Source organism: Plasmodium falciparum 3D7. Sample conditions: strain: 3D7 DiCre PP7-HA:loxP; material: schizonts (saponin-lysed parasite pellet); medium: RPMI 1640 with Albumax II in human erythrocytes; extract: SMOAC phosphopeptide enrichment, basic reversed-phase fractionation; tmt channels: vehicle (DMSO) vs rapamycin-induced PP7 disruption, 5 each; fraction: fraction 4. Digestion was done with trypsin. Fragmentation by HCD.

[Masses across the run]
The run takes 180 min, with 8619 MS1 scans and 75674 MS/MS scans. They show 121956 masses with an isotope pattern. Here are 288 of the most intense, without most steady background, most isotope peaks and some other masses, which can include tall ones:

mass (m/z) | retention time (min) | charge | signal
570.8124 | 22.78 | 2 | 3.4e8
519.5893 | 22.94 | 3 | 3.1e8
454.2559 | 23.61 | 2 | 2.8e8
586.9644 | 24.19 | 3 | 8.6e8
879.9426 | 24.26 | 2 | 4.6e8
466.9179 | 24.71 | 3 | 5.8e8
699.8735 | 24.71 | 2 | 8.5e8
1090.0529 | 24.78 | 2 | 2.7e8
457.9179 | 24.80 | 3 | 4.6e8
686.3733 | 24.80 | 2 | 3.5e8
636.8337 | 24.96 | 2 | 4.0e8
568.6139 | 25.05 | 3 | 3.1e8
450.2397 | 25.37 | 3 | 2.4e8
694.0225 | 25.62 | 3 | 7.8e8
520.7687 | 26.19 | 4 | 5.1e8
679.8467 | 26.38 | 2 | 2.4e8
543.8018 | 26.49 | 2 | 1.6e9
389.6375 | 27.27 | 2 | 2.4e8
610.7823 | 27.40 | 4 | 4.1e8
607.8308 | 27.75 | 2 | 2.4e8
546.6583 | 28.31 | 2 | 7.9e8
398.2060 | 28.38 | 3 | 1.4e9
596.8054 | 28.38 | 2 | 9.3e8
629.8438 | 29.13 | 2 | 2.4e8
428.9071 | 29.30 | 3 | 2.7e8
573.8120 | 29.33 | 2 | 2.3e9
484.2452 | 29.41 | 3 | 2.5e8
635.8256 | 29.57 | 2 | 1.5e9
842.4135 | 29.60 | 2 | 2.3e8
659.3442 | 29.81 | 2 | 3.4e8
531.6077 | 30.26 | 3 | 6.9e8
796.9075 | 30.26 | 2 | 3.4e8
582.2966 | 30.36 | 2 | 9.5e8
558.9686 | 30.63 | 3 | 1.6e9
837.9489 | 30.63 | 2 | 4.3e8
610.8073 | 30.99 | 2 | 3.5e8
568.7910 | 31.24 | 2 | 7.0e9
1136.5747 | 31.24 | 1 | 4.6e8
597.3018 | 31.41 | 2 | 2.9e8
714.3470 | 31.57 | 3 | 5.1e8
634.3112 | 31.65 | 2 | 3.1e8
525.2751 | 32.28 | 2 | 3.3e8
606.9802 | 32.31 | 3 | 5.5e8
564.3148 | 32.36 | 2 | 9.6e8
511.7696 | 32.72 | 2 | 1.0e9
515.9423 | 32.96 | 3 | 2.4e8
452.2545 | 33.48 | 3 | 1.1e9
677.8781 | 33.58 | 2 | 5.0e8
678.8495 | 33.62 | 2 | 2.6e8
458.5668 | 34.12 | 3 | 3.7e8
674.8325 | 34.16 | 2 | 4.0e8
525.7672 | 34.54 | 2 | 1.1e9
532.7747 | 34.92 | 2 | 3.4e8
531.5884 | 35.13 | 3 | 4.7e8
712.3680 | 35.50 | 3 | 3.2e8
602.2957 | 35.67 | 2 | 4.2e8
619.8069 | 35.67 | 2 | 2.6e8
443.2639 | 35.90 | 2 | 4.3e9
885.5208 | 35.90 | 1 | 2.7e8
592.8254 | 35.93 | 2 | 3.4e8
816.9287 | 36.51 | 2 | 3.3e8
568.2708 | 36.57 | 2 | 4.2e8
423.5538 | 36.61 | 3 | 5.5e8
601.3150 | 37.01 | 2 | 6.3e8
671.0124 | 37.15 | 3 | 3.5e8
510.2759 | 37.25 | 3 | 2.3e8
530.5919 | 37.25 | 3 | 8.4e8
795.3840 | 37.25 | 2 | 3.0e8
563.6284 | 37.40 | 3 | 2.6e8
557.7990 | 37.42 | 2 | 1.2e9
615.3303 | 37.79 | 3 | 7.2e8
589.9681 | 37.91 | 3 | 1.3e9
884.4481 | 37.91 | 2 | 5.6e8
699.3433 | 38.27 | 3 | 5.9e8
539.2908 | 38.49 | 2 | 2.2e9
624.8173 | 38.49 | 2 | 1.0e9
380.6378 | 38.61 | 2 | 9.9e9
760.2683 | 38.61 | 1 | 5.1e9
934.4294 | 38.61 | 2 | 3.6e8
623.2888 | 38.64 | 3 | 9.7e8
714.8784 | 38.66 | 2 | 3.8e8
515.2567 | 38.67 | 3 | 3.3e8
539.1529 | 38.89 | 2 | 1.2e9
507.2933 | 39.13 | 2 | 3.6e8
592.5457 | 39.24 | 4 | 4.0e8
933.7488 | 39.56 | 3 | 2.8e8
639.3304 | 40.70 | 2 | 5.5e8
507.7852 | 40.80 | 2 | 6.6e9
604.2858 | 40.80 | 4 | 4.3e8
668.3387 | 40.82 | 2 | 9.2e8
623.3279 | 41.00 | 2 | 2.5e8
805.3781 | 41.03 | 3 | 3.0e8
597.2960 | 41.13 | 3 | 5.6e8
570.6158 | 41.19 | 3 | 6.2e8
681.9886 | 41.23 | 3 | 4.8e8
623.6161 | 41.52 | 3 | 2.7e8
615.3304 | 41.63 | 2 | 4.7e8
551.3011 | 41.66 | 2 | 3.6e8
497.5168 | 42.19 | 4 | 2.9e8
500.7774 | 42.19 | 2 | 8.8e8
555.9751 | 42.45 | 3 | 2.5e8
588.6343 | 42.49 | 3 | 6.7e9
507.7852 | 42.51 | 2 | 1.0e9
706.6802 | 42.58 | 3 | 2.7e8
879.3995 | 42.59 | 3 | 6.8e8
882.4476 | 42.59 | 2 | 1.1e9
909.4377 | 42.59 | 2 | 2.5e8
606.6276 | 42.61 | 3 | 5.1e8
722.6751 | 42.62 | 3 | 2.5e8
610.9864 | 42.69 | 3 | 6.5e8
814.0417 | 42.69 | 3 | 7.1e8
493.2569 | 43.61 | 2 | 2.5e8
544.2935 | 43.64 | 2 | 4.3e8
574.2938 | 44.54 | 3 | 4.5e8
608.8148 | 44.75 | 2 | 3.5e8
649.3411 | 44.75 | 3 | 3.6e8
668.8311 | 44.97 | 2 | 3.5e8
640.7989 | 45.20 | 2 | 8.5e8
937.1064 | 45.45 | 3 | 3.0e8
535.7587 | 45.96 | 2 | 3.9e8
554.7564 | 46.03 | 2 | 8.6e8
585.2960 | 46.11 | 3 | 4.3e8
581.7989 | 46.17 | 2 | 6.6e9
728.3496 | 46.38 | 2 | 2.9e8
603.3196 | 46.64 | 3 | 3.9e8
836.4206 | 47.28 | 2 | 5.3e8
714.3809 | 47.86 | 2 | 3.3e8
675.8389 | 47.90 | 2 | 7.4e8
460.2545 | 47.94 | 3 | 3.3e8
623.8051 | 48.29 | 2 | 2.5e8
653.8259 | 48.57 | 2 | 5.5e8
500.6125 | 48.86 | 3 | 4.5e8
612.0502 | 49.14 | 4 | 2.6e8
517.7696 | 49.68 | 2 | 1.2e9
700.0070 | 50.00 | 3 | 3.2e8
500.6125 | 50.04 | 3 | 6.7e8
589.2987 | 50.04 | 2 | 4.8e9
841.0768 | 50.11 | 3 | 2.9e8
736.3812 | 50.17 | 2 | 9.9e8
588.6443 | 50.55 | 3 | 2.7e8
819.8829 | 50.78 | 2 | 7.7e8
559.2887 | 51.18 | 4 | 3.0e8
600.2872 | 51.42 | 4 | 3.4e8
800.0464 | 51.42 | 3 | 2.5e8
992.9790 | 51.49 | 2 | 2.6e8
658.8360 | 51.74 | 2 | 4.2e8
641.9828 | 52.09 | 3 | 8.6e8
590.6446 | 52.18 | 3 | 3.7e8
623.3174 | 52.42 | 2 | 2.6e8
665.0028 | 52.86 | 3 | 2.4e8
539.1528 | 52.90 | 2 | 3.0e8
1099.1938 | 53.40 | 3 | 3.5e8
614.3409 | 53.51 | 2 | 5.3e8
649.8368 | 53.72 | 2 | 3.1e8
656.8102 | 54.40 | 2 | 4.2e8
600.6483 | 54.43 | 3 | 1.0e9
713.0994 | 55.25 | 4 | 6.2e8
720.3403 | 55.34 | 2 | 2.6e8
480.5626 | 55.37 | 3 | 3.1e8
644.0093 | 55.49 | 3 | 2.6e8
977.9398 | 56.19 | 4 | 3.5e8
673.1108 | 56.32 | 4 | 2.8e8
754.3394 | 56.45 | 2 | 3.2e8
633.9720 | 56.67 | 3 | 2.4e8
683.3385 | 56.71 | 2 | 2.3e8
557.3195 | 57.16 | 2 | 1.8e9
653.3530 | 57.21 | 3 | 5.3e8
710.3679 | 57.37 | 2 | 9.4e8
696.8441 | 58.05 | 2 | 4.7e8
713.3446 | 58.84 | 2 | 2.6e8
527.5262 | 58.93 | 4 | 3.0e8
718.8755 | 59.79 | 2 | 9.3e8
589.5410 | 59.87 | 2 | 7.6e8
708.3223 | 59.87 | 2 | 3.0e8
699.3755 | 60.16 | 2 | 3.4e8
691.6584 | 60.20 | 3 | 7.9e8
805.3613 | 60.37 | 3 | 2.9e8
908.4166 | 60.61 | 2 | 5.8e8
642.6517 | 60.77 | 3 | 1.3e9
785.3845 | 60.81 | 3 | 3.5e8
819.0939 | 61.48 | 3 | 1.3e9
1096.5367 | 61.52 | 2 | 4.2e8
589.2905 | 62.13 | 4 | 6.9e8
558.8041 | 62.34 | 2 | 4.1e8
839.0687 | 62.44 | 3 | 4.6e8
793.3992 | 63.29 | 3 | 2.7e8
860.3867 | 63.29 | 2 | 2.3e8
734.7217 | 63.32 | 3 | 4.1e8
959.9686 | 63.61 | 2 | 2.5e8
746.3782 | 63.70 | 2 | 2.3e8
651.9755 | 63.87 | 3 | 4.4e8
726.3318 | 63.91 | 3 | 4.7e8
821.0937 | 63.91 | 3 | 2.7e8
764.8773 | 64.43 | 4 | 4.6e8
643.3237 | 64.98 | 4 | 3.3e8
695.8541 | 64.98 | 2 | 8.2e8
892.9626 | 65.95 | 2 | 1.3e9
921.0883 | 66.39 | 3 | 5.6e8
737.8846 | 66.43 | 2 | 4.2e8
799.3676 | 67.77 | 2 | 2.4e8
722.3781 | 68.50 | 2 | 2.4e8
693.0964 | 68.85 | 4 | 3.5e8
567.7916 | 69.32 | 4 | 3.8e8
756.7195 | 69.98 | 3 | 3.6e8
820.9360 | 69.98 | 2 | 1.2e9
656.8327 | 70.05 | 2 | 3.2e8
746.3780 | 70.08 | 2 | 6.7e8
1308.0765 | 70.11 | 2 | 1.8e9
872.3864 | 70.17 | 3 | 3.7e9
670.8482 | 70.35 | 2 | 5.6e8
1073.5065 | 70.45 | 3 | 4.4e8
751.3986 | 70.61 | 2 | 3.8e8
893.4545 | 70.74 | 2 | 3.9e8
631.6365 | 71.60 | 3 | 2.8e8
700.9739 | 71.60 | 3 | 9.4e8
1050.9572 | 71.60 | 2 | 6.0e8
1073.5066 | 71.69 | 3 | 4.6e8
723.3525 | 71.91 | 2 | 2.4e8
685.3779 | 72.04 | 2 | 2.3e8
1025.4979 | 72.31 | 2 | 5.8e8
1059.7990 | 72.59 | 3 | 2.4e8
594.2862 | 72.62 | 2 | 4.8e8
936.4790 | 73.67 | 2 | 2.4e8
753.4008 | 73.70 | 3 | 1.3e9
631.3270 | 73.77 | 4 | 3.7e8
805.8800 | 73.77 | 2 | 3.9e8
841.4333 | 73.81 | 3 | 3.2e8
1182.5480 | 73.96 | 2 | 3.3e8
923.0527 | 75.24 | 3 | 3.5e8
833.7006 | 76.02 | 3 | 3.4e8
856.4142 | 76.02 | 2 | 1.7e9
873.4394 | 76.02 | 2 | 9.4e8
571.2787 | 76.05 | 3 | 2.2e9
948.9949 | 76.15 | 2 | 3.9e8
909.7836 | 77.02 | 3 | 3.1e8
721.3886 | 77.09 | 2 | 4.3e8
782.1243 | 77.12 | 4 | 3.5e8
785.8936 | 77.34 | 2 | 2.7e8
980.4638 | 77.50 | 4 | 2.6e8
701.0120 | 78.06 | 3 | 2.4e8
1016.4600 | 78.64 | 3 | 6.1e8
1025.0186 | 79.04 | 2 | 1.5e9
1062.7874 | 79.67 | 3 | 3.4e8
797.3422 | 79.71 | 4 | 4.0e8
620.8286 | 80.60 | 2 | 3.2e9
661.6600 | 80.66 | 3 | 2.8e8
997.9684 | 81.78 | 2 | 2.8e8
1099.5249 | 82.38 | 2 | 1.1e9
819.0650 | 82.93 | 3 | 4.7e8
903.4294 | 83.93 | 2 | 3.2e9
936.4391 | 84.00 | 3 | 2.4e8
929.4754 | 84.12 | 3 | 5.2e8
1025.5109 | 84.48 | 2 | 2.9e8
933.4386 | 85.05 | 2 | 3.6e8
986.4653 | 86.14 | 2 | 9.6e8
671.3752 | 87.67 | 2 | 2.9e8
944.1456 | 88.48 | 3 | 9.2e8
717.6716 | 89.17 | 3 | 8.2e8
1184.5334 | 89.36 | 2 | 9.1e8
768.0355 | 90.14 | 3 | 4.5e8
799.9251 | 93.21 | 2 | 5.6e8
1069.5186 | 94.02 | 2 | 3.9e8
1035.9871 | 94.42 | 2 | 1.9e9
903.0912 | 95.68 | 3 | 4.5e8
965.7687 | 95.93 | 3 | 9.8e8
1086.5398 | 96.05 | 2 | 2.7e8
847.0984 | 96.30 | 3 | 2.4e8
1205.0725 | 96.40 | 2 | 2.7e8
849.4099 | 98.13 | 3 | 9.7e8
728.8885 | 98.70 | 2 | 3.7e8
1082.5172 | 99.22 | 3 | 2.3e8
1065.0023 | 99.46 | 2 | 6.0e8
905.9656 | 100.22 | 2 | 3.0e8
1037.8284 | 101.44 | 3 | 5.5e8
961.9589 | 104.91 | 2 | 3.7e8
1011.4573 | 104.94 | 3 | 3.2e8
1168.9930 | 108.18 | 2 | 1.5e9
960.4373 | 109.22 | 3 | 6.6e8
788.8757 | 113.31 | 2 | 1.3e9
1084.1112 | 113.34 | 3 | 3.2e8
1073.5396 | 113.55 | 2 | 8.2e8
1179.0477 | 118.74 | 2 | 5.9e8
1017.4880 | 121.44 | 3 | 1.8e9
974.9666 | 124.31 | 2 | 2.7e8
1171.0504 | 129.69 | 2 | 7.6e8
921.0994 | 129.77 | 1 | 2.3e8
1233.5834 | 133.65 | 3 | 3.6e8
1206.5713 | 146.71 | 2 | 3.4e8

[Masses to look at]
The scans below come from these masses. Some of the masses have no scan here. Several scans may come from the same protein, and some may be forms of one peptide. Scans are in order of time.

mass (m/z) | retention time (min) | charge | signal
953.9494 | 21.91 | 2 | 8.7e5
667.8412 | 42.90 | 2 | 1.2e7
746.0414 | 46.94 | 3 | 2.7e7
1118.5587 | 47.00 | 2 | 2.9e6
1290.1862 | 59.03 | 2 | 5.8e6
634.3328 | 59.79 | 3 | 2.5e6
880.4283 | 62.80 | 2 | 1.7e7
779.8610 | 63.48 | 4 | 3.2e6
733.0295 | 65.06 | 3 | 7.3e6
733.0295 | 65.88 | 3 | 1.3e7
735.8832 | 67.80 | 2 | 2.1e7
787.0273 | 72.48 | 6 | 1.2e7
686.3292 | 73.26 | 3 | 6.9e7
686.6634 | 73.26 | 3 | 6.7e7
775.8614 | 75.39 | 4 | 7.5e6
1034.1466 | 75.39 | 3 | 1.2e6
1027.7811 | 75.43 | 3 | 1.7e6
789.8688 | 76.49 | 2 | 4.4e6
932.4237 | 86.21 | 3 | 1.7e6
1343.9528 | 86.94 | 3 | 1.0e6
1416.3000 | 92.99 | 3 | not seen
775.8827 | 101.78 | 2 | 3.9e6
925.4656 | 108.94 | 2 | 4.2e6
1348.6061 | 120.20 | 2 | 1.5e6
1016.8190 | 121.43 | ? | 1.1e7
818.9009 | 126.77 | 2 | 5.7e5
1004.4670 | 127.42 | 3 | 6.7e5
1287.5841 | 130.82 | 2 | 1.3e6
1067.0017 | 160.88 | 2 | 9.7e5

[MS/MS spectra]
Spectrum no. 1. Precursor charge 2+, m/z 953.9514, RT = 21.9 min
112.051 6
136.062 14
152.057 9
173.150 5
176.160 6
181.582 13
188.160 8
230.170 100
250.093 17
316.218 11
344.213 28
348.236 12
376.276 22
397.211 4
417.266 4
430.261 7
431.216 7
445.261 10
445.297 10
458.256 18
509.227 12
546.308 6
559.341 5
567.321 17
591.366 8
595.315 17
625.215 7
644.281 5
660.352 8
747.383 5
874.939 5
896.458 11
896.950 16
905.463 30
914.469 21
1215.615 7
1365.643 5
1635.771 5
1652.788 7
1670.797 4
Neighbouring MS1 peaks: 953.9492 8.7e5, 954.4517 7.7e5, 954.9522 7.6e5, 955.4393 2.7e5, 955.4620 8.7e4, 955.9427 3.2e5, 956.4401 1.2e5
Assignment: (tmt)-NTTNSSTSNNNS(ph)K(tmt), 98%
From: G-patch domain-containing protein (PF3D7_1110300, Q8IIQ9)
Ions assigned: [(230.170, "intact tag"), (316.218, "a1"), (344.213, "b1"), (376.276, "y1"), (417.266, "a2"), (445.261, "b2"), (445.297, "y2-H3PO4"), (546.308, "b3"), (559.341, "y3-H3PO4"), (660.352, "b4"), (747.383, "b5")]

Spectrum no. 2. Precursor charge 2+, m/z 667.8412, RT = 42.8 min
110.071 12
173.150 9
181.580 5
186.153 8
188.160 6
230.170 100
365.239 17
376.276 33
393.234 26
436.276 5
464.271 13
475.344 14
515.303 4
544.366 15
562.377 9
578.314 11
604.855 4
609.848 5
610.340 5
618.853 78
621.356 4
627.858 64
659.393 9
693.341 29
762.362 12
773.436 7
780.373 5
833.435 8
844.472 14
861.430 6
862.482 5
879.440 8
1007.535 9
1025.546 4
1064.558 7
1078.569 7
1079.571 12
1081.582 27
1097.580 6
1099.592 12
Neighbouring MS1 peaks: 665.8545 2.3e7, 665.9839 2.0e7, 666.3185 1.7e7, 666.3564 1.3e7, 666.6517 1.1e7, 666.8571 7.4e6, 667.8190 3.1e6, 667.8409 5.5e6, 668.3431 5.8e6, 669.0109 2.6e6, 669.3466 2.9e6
Assignment: (tmt)-YANDS(ph)VK(tmt), 99%
From: Uncharacterized protein (PF3D7_0529800, Q8I3H0)
Ions assigned: [(230.170, "intact tag"), (365.239, "a1"), (376.276, "y1"), (393.234, "b1"), (436.276, "a2"), (464.271, "b2"), (475.344, "y2"), (544.366, "y3-H3PO4"), (578.314, "b3"), (618.853, "precursor-H3PO4++"), (659.393, "y4-H3PO4"), (693.341, "b4"), (762.362, "b5-H3PO4"), (773.436, "y5-H3PO4"), (844.472, "y6-H3PO4"), (861.430, "b6-H3PO4")]

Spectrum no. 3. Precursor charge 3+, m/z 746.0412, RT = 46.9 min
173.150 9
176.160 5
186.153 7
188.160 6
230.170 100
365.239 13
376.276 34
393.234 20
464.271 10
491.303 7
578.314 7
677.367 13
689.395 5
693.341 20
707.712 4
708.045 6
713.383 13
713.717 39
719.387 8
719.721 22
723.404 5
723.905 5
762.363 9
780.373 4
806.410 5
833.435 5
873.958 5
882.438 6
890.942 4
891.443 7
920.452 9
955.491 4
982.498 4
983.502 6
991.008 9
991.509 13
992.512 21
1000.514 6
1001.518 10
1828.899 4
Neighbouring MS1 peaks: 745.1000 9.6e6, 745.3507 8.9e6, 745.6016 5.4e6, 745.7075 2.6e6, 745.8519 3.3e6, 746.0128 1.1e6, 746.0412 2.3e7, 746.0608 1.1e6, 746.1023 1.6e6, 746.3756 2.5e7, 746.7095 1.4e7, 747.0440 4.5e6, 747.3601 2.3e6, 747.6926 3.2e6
Relative to scan 2, the neutral mass is about 901.43 Da heavier. The peaks in common include scan 2's b1, b2, b3, b4 and y1.
Assignment: (tmt)-YANDS(ph)VK(tmt)NEGEDK(tmt), 99%
From: Uncharacterized protein (PF3D7_0529800, Q8I3H0)
Ions assigned: [(230.170, "intact tag"), (365.239, "a1"), (376.276, "y1"), (393.234, "b1"), (464.271, "b2"), (491.303, "y2"), (578.314, "b3"), (677.367, "y4"), (693.341, "b4"), (713.383, "precursor-H3PO4+++"), (723.404, "y9-H3PO4++"), (723.905, "y9-H3PO4++ iso1"), (762.363, "b5-H3PO4"), (780.373, "b9++"), (806.410, "y5"), (920.452, "y6")]

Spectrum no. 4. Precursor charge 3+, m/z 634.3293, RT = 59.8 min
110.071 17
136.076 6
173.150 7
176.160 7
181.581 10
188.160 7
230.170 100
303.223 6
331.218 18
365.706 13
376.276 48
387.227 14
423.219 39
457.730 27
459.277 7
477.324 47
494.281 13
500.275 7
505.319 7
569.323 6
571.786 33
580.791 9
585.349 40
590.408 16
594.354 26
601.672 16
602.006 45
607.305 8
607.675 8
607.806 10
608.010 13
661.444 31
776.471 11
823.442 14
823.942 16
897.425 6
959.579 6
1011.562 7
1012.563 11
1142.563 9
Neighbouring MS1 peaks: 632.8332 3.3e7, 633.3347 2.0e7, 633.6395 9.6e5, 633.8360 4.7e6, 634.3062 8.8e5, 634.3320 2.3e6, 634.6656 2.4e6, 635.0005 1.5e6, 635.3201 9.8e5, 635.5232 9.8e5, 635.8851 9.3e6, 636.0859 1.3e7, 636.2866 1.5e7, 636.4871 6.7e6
Assignment: (tmt)-TQRDDS(ph)LDALTK(tmt), 99%
From: Uncharacterized protein (PF3D7_0529800, Q8I3H0)
Ions assigned: [(230.170, "intact tag"), (303.223, "a1"), (331.218, "b1"), (365.706, "b4++"), (376.276, "y1"), (423.219, "b5++"), (457.730, "b6-H3PO4++"), (459.277, "b2"), (477.324, "y2"), (571.786, "b8-H3PO4++"), (590.408, "y3"), (601.672, "precursor-H3PO4+++"), (607.305, "b9-H3PO4++"), (607.806, "b9-H3PO4++ iso1"), (661.444, "y4"), (776.471, "y5"), (1142.563, "b8-H3PO4")]

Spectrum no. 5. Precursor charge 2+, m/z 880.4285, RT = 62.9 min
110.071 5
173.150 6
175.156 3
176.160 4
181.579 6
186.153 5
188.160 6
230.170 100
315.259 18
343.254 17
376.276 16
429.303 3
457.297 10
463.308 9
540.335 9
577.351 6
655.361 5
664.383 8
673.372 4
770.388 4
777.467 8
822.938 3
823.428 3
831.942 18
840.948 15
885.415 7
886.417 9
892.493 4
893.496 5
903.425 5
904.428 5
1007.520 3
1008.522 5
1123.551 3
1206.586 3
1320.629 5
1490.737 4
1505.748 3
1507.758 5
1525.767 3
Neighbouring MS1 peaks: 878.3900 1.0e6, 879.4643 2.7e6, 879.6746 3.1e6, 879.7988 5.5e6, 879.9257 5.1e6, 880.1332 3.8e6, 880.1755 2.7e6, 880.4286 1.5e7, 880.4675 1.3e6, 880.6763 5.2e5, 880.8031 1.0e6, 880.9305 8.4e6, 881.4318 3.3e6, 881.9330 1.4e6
Assignment: (tmt)-INT(ph)DDDLSNSK(tmt), 99%
From: Uncharacterized protein (PF3D7_0529800, Q8I3H0)
Ions assigned: [(230.170, "intact tag"), (315.259, "a1"), (343.254, "b1"), (376.276, "y1"), (429.303, "a2"), (457.297, "b2"), (463.308, "y2"), (540.335, "b3-H3PO4"), (577.351, "y3"), (655.361, "b4-H3PO4"), (664.383, "y4"), (770.388, "b5-H3PO4"), (777.467, "y5"), (885.415, "b6-H3PO4"), (892.493, "y6"), (1007.520, "y7")]

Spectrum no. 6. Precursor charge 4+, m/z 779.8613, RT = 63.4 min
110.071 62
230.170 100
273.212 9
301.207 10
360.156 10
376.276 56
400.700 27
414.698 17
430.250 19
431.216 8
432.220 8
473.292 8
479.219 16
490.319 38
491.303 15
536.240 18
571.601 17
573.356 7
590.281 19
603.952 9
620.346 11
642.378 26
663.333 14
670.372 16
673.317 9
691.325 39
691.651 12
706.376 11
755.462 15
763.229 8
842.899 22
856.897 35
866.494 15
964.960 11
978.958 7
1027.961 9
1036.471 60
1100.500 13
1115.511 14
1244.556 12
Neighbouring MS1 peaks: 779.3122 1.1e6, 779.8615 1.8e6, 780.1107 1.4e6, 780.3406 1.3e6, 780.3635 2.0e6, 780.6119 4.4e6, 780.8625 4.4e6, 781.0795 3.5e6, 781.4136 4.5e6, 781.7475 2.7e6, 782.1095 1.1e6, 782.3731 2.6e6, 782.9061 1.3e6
Assignment: (tmt)-AEC(cam)THENINREEPFDQIS(ph)M(ox)NK(tmt), 99%
From: Uncharacterized protein (PF3D7_0529800, Q8I3H0)
Ions assigned: [(110.071, "immonium H"), (230.170, "intact tag"), (273.212, "a1"), (301.207, "b1"), (360.156, "internal PFD"), (376.276, "y1"), (414.698, "b5++"), (430.250, "b2"), (473.292, "y2-NH3"), (479.219, "b6++"), (490.319, "y2"), (536.240, "b7++"), (571.601, "b12+++"), (573.356, "y3-CH4SO"), (590.281, "b3"), (603.952, "b13+++"), (663.333, "a4"), (673.317, "b4-H2O"), (691.325, "b4"), (706.376, "y4-H3PO4"), (856.897, "b12++"), (978.958, "b14++"), (1027.961, "b15-NH3++"), (1036.471, "b15++"), (1100.500, "b16++")]

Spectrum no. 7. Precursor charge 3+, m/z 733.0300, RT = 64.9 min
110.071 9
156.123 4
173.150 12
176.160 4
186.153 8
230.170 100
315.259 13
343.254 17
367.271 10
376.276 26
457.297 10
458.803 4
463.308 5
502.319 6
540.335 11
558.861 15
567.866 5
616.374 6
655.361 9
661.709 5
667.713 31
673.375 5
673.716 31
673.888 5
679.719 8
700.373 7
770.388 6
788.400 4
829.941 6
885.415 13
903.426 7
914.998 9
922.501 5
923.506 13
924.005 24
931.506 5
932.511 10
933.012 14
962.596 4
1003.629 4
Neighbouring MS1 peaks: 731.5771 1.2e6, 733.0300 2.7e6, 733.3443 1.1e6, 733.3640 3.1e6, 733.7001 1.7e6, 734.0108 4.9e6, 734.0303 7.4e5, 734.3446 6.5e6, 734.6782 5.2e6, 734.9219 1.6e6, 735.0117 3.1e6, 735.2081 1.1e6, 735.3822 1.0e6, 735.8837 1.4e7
Compared with scan 5, the neutral mass is about 437.23 Da heavier. Recurring here: that scan's b1, b2 and y1.
Assignment: (tmt)-INT(ph)DDDLSNS(ph)K(tmt)K(tmt), 50%; or (tmt)-INT(ph)DDDLS(ph)NSK(tmt)K(tmt), 45%
From: Uncharacterized protein (PF3D7_0529800, Q8I3H0)
Ions assigned, taking the likeliest candidate: [(230.170, "intact tag"), (315.259, "a1"), (343.254, "b1"), (367.271, "y2++"), (376.276, "y1"), (457.297, "b2"), (458.803, "y4-H3PO4++"), (502.319, "y5-H3PO4++"), (540.335, "b3-H3PO4"), (558.861, "y6-H3PO4++"), (616.374, "y7-H3PO4++"), (655.361, "b4-H3PO4"), (673.888, "y8-H3PO4++"), (700.373, "precursor-H3PO4+++"), (770.388, "b5-H3PO4"), (885.415, "b6-H3PO4"), (1003.629, "y5-H3PO4")]

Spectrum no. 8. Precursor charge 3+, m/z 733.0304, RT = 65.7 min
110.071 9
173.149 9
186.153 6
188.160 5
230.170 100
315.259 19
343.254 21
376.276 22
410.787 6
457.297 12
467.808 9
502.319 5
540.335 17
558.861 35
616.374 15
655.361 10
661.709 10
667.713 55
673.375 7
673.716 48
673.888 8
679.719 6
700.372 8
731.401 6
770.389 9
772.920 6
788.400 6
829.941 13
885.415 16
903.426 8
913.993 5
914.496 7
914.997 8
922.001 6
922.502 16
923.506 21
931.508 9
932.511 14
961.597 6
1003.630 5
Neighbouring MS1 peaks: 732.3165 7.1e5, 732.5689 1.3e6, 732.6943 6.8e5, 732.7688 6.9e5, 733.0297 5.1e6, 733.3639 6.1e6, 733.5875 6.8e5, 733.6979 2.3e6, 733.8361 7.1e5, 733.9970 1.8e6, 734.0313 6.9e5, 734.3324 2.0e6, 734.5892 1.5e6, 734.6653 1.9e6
Against scan 5, the neutral mass is about 437.23 Da heavier. The peaks in common include that scan's b1, b2 and y1.
Assignment: (tmt)-INT(ph)DDDLS(ph)NSK(tmt)K(tmt), 98%
From: Uncharacterized protein (PF3D7_0529800, Q8I3H0)
Ions assigned: [(230.170, "intact tag"), (315.259, "a1"), (343.254, "b1"), (376.276, "y1"), (410.787, "y3++"), (457.297, "b2"), (467.808, "y4++"), (502.319, "y5-H3PO4++"), (540.335, "b3-H3PO4"), (558.861, "y6-H3PO4++"), (616.374, "y7-H3PO4++"), (655.361, "b4-H3PO4"), (673.888, "y8-H3PO4++"), (700.372, "precursor-H3PO4+++"), (731.401, "y9-H3PO4++"), (770.389, "b5-H3PO4"), (885.415, "b6-H3PO4"), (1003.630, "y5-H3PO4")]

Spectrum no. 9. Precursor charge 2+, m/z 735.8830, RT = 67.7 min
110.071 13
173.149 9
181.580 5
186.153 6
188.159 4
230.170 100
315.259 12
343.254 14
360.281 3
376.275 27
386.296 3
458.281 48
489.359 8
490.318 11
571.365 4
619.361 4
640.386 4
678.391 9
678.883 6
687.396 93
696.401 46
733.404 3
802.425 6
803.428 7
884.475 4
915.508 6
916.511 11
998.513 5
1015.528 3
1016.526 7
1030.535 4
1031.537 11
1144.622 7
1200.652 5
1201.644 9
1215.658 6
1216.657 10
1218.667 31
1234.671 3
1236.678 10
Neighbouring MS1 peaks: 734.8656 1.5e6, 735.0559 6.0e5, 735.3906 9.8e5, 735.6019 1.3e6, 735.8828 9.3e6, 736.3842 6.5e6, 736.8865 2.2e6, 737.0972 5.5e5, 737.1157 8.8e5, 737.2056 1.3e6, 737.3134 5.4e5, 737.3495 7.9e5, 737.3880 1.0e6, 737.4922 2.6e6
Assignment: (tmt)-LDIS(ph)NENK(tmt), 99%
From: Uncharacterized protein (PF3D7_0529800, Q8I3H0)
Ions assigned: [(230.170, "intact tag"), (315.259, "a1"), (343.254, "b1"), (376.275, "y1"), (458.281, "b2"), (490.318, "y2"), (571.365, "b3"), (619.361, "y3"), (640.386, "b4-H3PO4"), (733.404, "y4"), (802.425, "y5-H3PO4"), (915.508, "y6-H3PO4"), (1030.535, "y7-H3PO4")]

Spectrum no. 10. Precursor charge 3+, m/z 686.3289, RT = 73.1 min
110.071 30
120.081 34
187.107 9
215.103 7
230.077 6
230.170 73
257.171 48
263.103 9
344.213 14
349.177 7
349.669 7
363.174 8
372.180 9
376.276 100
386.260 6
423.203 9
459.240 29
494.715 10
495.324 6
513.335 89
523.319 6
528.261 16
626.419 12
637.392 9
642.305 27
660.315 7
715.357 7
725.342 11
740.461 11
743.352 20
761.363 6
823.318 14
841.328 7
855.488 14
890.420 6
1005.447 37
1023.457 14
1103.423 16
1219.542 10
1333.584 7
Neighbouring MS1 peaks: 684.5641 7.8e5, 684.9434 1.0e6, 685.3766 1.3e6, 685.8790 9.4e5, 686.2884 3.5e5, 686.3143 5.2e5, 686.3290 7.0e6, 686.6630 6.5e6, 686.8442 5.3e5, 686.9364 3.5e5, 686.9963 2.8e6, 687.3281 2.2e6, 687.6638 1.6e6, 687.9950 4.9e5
Assignment: (tmt)-NDS(ph)NTFDVDNLHK(tmt), 90%; or (tmt)-NDSNT(ph)FDVDNLHK(tmt), 5%
From: Uncharacterized protein (PF3D7_0529800, Q8I3H0)
Ions assigned, taking the likeliest candidate: [(110.071, "immonium H"), (120.081, "immonium F"), (187.107, "internal DV-CO"), (215.103, "internal DV"), (230.077, "internal DN"), (230.170, "intact tag"), (257.171, "y2++"), (263.103, "internal FD"), (344.213, "b1"), (376.276, "y1"), (459.240, "b2"), (495.324, "y2-H2O"), (513.335, "y2"), (528.261, "b3-H3PO4"), (626.419, "y3"), (642.305, "b4-H3PO4"), (740.461, "y4"), (743.352, "b5-H3PO4"), (823.318, "b5-H2O"), (841.328, "b5"), (855.488, "y5"), (890.420, "b6-H3PO4"), (1005.447, "b7-H3PO4"), (1103.423, "b7"), (1219.542, "b9-H3PO4"), (1333.584, "b10-H3PO4")]

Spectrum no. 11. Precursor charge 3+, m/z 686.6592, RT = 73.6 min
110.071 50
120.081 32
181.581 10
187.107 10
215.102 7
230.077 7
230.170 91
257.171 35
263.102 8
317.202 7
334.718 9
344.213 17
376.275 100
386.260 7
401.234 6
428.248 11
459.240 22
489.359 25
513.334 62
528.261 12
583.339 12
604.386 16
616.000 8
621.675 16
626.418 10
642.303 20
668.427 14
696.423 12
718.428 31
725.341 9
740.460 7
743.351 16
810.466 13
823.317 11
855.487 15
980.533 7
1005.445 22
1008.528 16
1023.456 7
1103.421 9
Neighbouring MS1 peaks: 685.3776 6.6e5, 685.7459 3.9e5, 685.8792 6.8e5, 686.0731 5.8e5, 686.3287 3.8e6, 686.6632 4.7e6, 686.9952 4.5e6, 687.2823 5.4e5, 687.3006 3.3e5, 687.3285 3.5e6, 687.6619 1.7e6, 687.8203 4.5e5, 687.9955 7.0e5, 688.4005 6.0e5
Assignment: (tmt)-NDS(ph)NTFDVDNLHK(tmt) via the M+1 peak, 90%
From: Uncharacterized protein (PF3D7_0529800, Q8I3H0)
Ions assigned: [(110.071, "immonium H"), (120.081, "immonium F"), (187.107, "internal DV-CO"), (215.102, "internal DV"), (230.077, "internal DN"), (230.170, "intact tag"), (257.171, "y2++"), (263.102, "internal FD"), (344.213, "b1"), (376.275, "y1"), (428.248, "y5++"), (459.240, "b2"), (513.334, "y2"), (528.261, "b3-H3PO4"), (626.418, "y3"), (642.303, "b4-H3PO4"), (740.460, "y4"), (743.351, "b5-H3PO4"), (823.317, "b5-H2O"), (855.487, "y5"), (1005.445, "b7-H3PO4"), (1103.421, "b7")]

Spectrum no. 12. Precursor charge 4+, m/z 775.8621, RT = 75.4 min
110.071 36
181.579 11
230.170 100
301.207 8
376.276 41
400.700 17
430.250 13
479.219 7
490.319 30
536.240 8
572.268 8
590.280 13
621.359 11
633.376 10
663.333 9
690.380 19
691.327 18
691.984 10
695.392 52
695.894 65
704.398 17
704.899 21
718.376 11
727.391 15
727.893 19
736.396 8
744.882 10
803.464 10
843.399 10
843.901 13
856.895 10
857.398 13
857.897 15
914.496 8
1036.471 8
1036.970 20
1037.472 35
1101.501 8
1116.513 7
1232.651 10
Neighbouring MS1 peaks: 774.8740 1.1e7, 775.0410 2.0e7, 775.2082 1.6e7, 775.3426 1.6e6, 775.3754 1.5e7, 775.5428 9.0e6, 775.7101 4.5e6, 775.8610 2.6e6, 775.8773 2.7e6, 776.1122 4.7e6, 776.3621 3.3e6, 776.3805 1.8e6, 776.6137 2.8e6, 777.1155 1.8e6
Against scan 6, this peptide measures about 16.00 Da lighter. The peaks in common include scan 6's b3, b4, b6++, b7++, b12++, b15++, y1 and y2.
Assignment: (tmt)-AEC(cam)THENINREEPFDQIS(ph)MNK(tmt), 99%
From: Uncharacterized protein (PF3D7_0529800, Q8I3H0)
Ions assigned: [(110.071, "immonium H"), (230.170, "intact tag"), (301.207, "b1"), (376.276, "y1"), (430.250, "b2"), (479.219, "b6++"), (490.319, "y2"), (536.240, "b7++"), (572.268, "b3-H2O"), (590.280, "b3"), (621.359, "y3"), (663.333, "a4"), (690.380, "y4-H3PO4"), (691.327, "b4"), (803.464, "y5-H3PO4"), (856.895, "b12++"), (857.398, "b12++ iso1"), (857.897, "b12++ iso2"), (1036.471, "b15++")]

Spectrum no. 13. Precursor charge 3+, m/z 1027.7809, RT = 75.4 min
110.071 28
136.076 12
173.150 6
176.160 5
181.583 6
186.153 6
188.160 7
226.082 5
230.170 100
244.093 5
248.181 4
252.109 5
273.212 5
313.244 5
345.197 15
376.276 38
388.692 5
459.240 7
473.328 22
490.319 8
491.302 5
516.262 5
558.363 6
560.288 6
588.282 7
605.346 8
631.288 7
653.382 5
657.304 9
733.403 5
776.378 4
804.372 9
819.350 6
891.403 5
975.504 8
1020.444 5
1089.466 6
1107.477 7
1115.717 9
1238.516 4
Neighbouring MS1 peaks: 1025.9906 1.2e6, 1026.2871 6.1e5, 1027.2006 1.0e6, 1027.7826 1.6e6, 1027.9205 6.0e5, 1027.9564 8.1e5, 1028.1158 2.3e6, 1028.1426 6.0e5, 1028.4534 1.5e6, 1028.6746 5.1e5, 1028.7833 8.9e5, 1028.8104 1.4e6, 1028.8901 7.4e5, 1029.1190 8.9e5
Assignment: (tmt)-DNES(ph)FSESMLNENYHNQQNDK(tmt), 65%; or (tmt)-DNESFS(ph)ESMLNENYHNQQNDK(tmt), 20%; or (tmt)-DNESFSES(ph)MLNENYHNQQNDK(tmt), 5%
From: Uncharacterized protein (PF3D7_0529800, Q8I3H0)
Ions assigned, taking the likeliest candidate: [(110.071, "immonium H"), (136.076, "immonium Y"), (226.082, "internal NE-H2O"), (230.170, "intact tag"), (244.093, "internal NE"), (252.109, "internal HN"), (345.197, "b1"), (376.276, "y1"), (459.240, "b2"), (491.302, "y2"), (560.288, "a3"), (588.282, "b3"), (605.346, "y3"), (657.304, "b4-H3PO4"), (733.403, "y4"), (804.372, "b5-H3PO4"), (891.403, "b6-H3PO4"), (975.504, "y6"), (1020.444, "b7-H3PO4"), (1107.477, "b8-H3PO4"), (1238.516, "b9-H3PO4")]

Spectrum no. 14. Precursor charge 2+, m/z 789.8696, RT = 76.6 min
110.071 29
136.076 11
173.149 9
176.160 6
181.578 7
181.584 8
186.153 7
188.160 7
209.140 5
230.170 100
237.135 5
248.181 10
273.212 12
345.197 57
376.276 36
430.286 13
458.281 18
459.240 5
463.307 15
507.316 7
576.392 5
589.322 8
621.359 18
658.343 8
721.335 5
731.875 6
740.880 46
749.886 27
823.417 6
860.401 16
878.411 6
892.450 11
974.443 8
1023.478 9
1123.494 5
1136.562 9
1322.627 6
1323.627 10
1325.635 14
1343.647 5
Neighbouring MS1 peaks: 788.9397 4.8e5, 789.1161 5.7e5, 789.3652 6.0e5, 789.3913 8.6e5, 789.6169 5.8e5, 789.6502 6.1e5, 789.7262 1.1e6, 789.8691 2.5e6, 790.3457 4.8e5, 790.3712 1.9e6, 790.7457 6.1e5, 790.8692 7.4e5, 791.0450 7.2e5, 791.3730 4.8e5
Assignment: (tmt)-DIMS(ph)SDNMK(tmt), 95%
From: Uncharacterized protein (PF3D7_0529800, Q8I3H0)
Ions assigned: [(230.170, "intact tag"), (345.197, "b1"), (376.276, "y1"), (430.286, "a2"), (458.281, "b2"), (507.316, "y2"), (589.322, "b3"), (621.359, "y3"), (658.343, "b4-H3PO4"), (740.880, "precursor-H3PO4++"), (823.417, "y5"), (860.401, "b6-H3PO4"), (974.443, "b7-H3PO4"), (1023.478, "y7-H3PO4"), (1136.562, "y8-H3PO4")]

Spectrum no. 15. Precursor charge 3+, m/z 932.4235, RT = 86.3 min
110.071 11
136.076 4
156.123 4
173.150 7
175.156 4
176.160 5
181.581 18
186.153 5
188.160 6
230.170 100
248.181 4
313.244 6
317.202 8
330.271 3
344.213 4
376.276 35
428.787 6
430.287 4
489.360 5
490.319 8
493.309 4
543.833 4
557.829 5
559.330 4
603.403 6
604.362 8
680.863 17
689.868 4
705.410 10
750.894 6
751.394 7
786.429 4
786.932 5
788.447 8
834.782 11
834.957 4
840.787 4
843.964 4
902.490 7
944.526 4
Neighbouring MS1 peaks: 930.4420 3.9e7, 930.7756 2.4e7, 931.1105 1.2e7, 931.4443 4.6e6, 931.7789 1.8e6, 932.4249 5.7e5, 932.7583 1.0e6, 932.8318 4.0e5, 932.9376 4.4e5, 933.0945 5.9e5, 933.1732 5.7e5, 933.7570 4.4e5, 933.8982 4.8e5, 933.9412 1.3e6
Assignment: (tmt)-SLK(tmt)S(ph)EEMDAS(ph)VNT(ph)TNNK(tmt), 80%
From: Uncharacterized protein (PF3D7_0529800, Q8I3H0), if the peptide is right
Ions assigned: [(230.170, "intact tag"), (317.202, "b1"), (376.276, "y1"), (428.787, "b4-H3PO4++"), (430.287, "b2"), (490.319, "y2"), (493.309, "b5-H3PO4++"), (557.829, "b6-H3PO4++"), (604.362, "y3"), (680.863, "b8-H3PO4++"), (705.410, "y4"), (788.447, "y5-H3PO4"), (902.490, "y6-H3PO4")]

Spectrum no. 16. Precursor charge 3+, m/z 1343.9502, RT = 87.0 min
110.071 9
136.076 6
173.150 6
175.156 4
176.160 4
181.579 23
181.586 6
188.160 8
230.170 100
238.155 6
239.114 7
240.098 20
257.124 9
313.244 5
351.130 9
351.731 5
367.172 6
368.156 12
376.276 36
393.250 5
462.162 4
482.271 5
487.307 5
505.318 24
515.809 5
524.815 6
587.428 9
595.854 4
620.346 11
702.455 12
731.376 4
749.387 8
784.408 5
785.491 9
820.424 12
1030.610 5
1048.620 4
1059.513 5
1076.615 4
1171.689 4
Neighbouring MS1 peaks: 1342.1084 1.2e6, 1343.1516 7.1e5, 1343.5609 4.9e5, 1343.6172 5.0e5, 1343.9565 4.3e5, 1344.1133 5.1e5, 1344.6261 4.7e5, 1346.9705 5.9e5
Assignment: (tmt)-K(tmt)DTC(cam)IISS(ph)AC(cam)T(ph)SLEQQQQQ(deam)QQQAEDEK(tmt), 10%; or (tmt)-K(tmt)DTC(cam)IISS(ph)AC(cam)T(ph)SLEQQQ(deam)QQQQQAEDEK(tmt), 10%; or (tmt)-K(tmt)DTC(cam)IISS(ph)AC(cam)T(ph)SLEQ(deam)QQQQQQQAEDEK(tmt), 5%; or (tmt)-K(tmt)DTC(cam)IISS(ph)AC(cam)T(ph)SLEQQ(deam)QQQQQQAEDEK(tmt), 5%
From: G-patch domain-containing protein (PF3D7_1110300, Q8IIQ9), if the peptide is right
Ions assigned, taking the likeliest candidate: [(230.170, "intact tag"), (351.731, "b2++"), (376.276, "y1"), (393.250, "b3-H2O++"), (482.271, "b4++"), (487.307, "y2-H2O"), (505.318, "y2"), (587.428, "b1"), (620.346, "y3"), (702.455, "b2"), (731.376, "y4-H2O"), (749.387, "y4"), (785.491, "b3-H2O"), (820.424, "y5"), (1048.620, "a5"), (1059.513, "y7-NH3"), (1076.615, "b5"), (1171.689, "b6-H2O")]

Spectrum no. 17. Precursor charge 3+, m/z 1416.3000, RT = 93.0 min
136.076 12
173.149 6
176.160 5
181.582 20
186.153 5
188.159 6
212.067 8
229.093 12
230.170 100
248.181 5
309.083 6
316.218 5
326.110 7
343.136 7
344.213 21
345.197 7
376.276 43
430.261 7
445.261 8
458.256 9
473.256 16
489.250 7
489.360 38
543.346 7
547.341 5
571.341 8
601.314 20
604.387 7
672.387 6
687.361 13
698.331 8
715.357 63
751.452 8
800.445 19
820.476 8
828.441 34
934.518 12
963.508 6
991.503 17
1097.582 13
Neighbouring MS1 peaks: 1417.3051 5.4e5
Assignment: (tmt)-NEQNIYTM(ox)DDTDNNNNNINNNNNIYNS(ph)FDLK(tmt), 90%
From: Uncharacterized protein (PF3D7_0529800, Q8I3H0)
Ions assigned: [(136.076, "immonium Y"), (229.093, "internal NN"), (230.170, "intact tag"), (316.218, "a1"), (343.136, "internal NNN"), (344.213, "b1"), (376.276, "y1"), (445.261, "a2"), (473.256, "b2"), (489.360, "y2"), (601.314, "b3"), (604.387, "y3"), (687.361, "a4"), (698.331, "b4-NH3"), (715.357, "b4"), (751.452, "y4"), (800.445, "a5"), (820.476, "y5-H3PO4"), (828.441, "b5"), (934.518, "y6-H3PO4"), (963.508, "a6"), (991.503, "b6"), (1097.582, "y7-H3PO4")]

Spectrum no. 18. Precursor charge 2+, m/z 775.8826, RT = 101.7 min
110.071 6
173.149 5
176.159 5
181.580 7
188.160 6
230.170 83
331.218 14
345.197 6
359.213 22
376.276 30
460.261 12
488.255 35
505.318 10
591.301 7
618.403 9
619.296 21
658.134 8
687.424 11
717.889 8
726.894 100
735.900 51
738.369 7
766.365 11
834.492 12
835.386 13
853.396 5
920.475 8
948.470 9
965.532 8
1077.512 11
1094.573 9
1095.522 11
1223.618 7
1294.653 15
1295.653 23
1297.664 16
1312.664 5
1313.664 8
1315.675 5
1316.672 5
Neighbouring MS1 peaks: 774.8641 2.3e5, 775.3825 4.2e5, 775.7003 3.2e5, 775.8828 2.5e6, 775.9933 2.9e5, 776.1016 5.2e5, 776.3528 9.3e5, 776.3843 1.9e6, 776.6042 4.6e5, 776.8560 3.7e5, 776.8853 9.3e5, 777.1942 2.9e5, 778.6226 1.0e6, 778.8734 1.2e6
Assignment: (tmt)-EEMFS(ph)LEK(tmt), 99%
From: Uncharacterized protein (PF3D7_0529800, Q8I3H0)
Ions assigned: [(230.170, "intact tag"), (331.218, "a1"), (359.213, "b1"), (376.276, "y1"), (460.261, "a2"), (488.255, "b2"), (505.318, "y2"), (591.301, "a3"), (618.403, "y3"), (619.296, "b3"), (687.424, "y4-H3PO4"), (726.894, "precursor-H3PO4++"), (738.369, "a4"), (766.365, "b4"), (834.492, "y5-H3PO4"), (835.386, "b5-H3PO4"), (948.470, "b6-H3PO4"), (965.532, "y6-H3PO4"), (1077.512, "b7-H3PO4"), (1094.573, "y7-H3PO4")]

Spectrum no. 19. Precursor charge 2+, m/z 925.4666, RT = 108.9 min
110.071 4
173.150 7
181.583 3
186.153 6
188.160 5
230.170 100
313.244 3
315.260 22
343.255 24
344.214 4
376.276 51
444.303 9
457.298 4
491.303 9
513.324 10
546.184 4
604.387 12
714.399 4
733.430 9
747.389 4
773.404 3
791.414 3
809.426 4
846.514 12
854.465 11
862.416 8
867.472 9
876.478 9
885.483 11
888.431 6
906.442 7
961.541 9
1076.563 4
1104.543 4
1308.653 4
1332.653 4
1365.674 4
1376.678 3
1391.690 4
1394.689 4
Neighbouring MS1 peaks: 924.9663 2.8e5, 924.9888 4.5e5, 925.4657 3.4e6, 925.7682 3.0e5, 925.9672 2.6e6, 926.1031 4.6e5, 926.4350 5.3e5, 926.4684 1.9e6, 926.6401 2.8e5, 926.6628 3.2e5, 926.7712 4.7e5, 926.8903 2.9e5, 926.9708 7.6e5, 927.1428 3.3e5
Assignment: (tmt)-ITS(ph)YDDIELDK(tmt), 99%
From: Uncharacterized protein (PF3D7_0529800, Q8I3H0)
Ions assigned: [(230.170, "intact tag"), (315.260, "a1"), (343.255, "b1"), (376.276, "y1"), (444.303, "b2"), (491.303, "y2"), (513.324, "b3-H3PO4"), (604.387, "y3"), (733.430, "y4"), (791.414, "b5-H3PO4"), (846.514, "y5"), (876.478, "precursor-H3PO4++"), (906.442, "b6-H3PO4"), (961.541, "y6"), (1076.563, "y7"), (1308.653, "y9-H3PO4"), (1376.678, "b10-H3PO4")]

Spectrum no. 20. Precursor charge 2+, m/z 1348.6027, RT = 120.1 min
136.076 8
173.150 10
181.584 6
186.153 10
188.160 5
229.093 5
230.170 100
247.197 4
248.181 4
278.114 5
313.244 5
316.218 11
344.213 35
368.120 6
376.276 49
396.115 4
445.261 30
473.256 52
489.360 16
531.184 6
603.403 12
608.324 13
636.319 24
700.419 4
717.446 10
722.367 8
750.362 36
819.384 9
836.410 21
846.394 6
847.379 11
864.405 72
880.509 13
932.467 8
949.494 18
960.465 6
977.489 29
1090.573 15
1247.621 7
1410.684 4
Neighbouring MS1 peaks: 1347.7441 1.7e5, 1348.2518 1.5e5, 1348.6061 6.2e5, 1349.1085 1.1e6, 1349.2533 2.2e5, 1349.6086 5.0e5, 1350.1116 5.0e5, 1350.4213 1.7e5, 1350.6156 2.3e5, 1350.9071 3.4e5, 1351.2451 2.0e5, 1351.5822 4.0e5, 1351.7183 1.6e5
Assignment: (tmt)-NEYNNILYS(ph)S(ph)NDYNNIK(tmt), 50%; or (tmt)-NEYNNILY(ph)S(ph)SNDYNNIK(tmt), 25%; or (tmt)-NEYNNILY(ph)SS(ph)NDYNNIK(tmt), 15%
From: Uncharacterized protein (PF3D7_0529800, Q8I3H0)
Ions assigned, taking the likeliest candidate: [(136.076, "immonium Y"), (229.093, "internal NN"), (230.170, "intact tag"), (278.114, "internal YN"), (316.218, "a1"), (344.213, "b1"), (376.276, "y1"), (445.261, "a2"), (473.256, "b2"), (489.360, "y2"), (603.403, "y3"), (608.324, "a3"), (636.319, "b3"), (700.419, "y4-NH3"), (717.446, "y4"), (722.367, "a4"), (750.362, "b4"), (836.410, "a5"), (846.394, "b5-H2O"), (847.379, "b5-NH3"), (864.405, "b5"), (880.509, "y5"), (949.494, "a6"), (960.465, "b6-NH3"), (977.489, "b6"), (1090.573, "b7")]

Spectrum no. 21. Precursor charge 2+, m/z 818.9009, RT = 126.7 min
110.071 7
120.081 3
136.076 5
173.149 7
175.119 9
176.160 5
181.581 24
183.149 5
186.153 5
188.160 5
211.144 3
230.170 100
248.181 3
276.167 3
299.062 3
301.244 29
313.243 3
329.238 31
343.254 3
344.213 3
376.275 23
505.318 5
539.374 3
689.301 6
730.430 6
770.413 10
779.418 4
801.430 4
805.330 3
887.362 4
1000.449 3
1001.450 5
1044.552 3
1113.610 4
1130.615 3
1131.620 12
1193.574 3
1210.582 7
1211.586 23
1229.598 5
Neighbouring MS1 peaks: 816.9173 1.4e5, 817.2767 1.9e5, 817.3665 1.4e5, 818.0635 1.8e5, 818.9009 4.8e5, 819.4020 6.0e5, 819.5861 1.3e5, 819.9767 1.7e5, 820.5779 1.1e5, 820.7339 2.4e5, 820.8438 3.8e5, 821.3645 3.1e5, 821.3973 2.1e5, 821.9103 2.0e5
Assignment: (tmt)-VPILT(ph)DY(ph)VATR, 98%
From: Mitogen-activated protein kinase (PF3D7_1431500, Q8ILF0)
Ions assigned: [(136.076, "immonium Y"), (175.119, "y1"), (230.170, "intact tag"), (276.167, "y2"), (301.244, "a1"), (329.238, "b1"), (539.374, "b3"), (689.301, "y5"), (887.362, "y7-H3PO4"), (1000.449, "y8-H3PO4"), (1210.582, "y10-H3PO4")]

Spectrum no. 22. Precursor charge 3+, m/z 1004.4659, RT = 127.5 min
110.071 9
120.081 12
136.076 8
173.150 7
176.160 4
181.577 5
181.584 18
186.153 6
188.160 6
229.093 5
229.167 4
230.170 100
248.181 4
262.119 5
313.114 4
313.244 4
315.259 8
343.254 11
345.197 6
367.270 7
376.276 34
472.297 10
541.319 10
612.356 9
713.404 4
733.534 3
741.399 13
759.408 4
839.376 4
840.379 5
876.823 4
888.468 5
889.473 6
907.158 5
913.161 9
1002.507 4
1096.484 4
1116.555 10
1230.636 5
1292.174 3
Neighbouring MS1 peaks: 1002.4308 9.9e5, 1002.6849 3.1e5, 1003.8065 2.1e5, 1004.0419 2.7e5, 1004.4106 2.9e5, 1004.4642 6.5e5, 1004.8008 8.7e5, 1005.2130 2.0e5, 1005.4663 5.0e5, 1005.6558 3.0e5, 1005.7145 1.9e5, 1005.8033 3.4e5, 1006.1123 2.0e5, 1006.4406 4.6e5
Assignment: (tmt)-LES(ph)AEFNNIIS(ph)C(cam)S(ph)NETK(tmt)K(tmt), 40%; or (tmt)-LES(ph)AEFNNIISC(cam)S(ph)NET(ph)K(tmt)K(tmt), 20%; or (tmt)-LES(ph)AEFNNIIS(ph)C(cam)SNET(ph)K(tmt)K(tmt), 20%
From: Uncharacterized protein (PF3D7_0529800, Q8I3H0), if the peptide is right
Ions assigned, taking the likeliest candidate: [(120.081, "immonium F"), (230.170, "intact tag"), (315.259, "a1"), (343.254, "b1"), (367.270, "y2++"), (376.276, "y1"), (472.297, "b2"), (541.319, "b3-H3PO4"), (612.356, "b4-H3PO4"), (733.534, "y2"), (741.399, "b5-H3PO4"), (839.376, "b5"), (888.468, "b6-H3PO4"), (889.473, "b6-H3PO4 iso1"), (1002.507, "b7-H3PO4"), (1116.555, "b8-H3PO4")]

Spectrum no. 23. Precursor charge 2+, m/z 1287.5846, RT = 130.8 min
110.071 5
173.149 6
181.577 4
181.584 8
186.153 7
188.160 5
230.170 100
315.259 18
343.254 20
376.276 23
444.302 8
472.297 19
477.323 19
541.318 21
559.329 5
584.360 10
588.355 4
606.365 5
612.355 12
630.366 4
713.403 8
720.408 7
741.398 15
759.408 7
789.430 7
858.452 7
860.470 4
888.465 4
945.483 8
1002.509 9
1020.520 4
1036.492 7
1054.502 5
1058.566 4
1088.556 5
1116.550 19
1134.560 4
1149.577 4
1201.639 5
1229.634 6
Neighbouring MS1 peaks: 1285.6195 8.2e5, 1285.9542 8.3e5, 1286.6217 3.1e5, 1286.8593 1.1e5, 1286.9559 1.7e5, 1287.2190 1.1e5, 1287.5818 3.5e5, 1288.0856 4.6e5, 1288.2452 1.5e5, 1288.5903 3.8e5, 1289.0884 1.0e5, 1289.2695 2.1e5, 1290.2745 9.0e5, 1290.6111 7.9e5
Assignment: (tmt)-LES(ph)AEFNNIISC(cam)S(ph)NETK(tmt), 85%; or (tmt)-LES(ph)AEFNNIIS(ph)C(cam)SNETK(tmt), 10%
From: Uncharacterized protein (PF3D7_0529800, Q8I3H0)
Ions assigned, taking the likeliest candidate: [(230.170, "intact tag"), (315.259, "a1"), (343.254, "b1"), (376.276, "y1"), (444.302, "a2"), (472.297, "b2"), (477.323, "y2"), (541.318, "b3-H3PO4"), (588.355, "y3-H2O"), (606.365, "y3"), (612.355, "b4-H3PO4"), (720.408, "y4"), (741.398, "b5-H3PO4"), (789.430, "y5-H3PO4"), (888.465, "b6-H3PO4"), (1002.509, "b7-H3PO4"), (1036.492, "y7-H3PO4"), (1116.550, "b8-H3PO4"), (1149.577, "y8-H3PO4"), (1229.634, "b9-H3PO4")]

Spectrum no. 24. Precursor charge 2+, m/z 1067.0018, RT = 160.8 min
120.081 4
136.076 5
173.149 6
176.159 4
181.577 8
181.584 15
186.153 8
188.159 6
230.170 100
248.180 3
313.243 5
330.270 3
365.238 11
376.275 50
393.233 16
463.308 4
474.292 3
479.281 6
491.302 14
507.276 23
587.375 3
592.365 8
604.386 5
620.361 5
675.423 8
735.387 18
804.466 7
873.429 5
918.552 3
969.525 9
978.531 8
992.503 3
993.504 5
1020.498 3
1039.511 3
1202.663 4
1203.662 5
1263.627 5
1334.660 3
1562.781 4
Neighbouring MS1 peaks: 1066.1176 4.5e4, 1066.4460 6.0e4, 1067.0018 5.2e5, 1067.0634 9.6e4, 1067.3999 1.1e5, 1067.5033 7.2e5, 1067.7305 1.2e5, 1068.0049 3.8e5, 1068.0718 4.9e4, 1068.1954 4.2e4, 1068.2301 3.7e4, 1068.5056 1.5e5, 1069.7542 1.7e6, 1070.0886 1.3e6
Assignment: (tmt)-YNLDS(ph)S(ph)FIEAIDK(tmt), 99%
From: Uncharacterized protein (PF3D7_0529800, Q8I3H0)
Ions assigned: [(120.081, "immonium F"), (136.076, "immonium Y"), (230.170, "intact tag"), (365.238, "a1"), (376.275, "y1"), (393.233, "b1"), (479.281, "a2"), (491.302, "y2"), (507.276, "b2"), (592.365, "a3"), (604.386, "y3"), (620.361, "b3"), (675.423, "y4"), (735.387, "b4"), (804.466, "y5")]

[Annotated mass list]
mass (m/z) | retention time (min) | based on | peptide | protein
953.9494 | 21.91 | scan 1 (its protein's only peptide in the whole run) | (tmt)-NTTNSSTSNNNS(ph)K(tmt) | G-patch domain-containing protein (Q8IIQ9) (rests on one peptide)
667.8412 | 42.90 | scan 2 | (tmt)-YANDS(ph)VK(tmt) | Uncharacterized protein (Q8I3H0)
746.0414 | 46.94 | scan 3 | (tmt)-YANDS(ph)VK(tmt)NEGEDK(tmt) | Uncharacterized protein (Q8I3H0)
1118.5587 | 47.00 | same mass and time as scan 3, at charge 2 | (tmt)-YANDS(ph)VK(tmt)NEGEDK(tmt) | Uncharacterized protein (Q8I3H0)
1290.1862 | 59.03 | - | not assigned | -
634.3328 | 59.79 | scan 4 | (tmt)-TQRDDS(ph)LDALTK(tmt) | Uncharacterized protein (Q8I3H0)
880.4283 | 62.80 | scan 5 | (tmt)-INT(ph)DDDLSNSK(tmt) | Uncharacterized protein (Q8I3H0)
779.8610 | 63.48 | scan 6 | (tmt)-AEC(cam)THENINREEPFDQIS(ph)M(ox)NK(tmt) | Uncharacterized protein (Q8I3H0)
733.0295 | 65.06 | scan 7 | (tmt)-INT(ph)DDDLSNS(ph)K(tmt)K(tmt) (site uncertain) | Uncharacterized protein (Q8I3H0)
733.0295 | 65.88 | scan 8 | (tmt)-INT(ph)DDDLS(ph)NSK(tmt)K(tmt) | Uncharacterized protein (Q8I3H0)
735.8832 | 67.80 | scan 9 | (tmt)-LDIS(ph)NENK(tmt) | Uncharacterized protein (Q8I3H0)
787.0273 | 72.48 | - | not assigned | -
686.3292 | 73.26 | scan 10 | (tmt)-NDS(ph)NTFDVDNLHK(tmt) (site uncertain) | Uncharacterized protein (Q8I3H0)
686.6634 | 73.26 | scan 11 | (tmt)-NDS(ph)NTFDVDNLHK(tmt) via the M+1 peak | Uncharacterized protein (Q8I3H0)
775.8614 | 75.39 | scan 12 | (tmt)-AEC(cam)THENINREEPFDQIS(ph)MNK(tmt) | Uncharacterized protein (Q8I3H0)
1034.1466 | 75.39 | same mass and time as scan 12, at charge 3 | (tmt)-AEC(cam)THENINREEPFDQIS(ph)MNK(tmt) | Uncharacterized protein (Q8I3H0)
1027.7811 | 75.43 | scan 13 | (tmt)-DNES(ph)FSESMLNENYHNQQNDK(tmt) (site uncertain) | Uncharacterized protein (Q8I3H0)
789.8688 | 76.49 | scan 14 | (tmt)-DIMS(ph)SDNMK(tmt) | Uncharacterized protein (Q8I3H0)
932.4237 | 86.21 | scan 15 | (tmt)-SLK(tmt)S(ph)EEMDAS(ph)VNT(ph)TNNK(tmt) (uncertain) | Uncharacterized protein (Q8I3H0), if the peptide is right
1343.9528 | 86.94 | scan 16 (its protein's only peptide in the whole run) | (tmt)-K(tmt)DTC(cam)IISS(ph)AC(cam)T(ph)SLEQQQQQ(deam)QQQAEDEK(tmt) (only a guess) | G-patch domain-containing protein (Q8IIQ9), if the peptide is right (rests on one peptide)
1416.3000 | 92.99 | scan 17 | (tmt)-NEQNIYTM(ox)DDTDNNNNNINNNNNIYNS(ph)FDLK(tmt) | Uncharacterized protein (Q8I3H0)
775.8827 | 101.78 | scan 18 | (tmt)-EEMFS(ph)LEK(tmt) | Uncharacterized protein (Q8I3H0)
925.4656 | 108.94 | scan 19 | (tmt)-ITS(ph)YDDIELDK(tmt) | Uncharacterized protein (Q8I3H0)
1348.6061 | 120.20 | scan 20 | (tmt)-NEYNNILYS(ph)S(ph)NDYNNIK(tmt) (site uncertain) | Uncharacterized protein (Q8I3H0)
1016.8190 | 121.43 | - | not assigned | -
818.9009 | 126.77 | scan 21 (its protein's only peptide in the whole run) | (tmt)-VPILT(ph)DY(ph)VATR | Mitogen-activated protein kinase (Q8ILF0) (rests on one peptide)
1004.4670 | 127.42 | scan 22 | (tmt)-LES(ph)AEFNNIIS(ph)C(cam)S(ph)NETK(tmt)K(tmt) (only a guess) | Uncharacterized protein (Q8I3H0), if the peptide is right
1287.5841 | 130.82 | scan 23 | (tmt)-LES(ph)AEFNNIISC(cam)S(ph)NETK(tmt) (site uncertain) | Uncharacterized protein (Q8I3H0)
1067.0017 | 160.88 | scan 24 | (tmt)-YNLDS(ph)S(ph)FIEAIDK(tmt) | Uncharacterized protein (Q8I3H0)

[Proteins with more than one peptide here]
- Scans 2, 3, 4, 5, 6, 7, 8, 9, 10, 11, 12, 13, 14, 17, 18, 19, 20, 23 and 24: 16 peptides of Uncharacterized protein (PF3D7_0529800, Q8I3H0). These scans cover residues 163-171, 373-383, 497-548, 552-564, 718-725, 746-762, 949-960, 1239-1251, 1257-1277, 1359-1370, 1454-1466, 1689-1705 and 1747-1754 of its 1906 residues. Scans 15 and 22 may belong here too.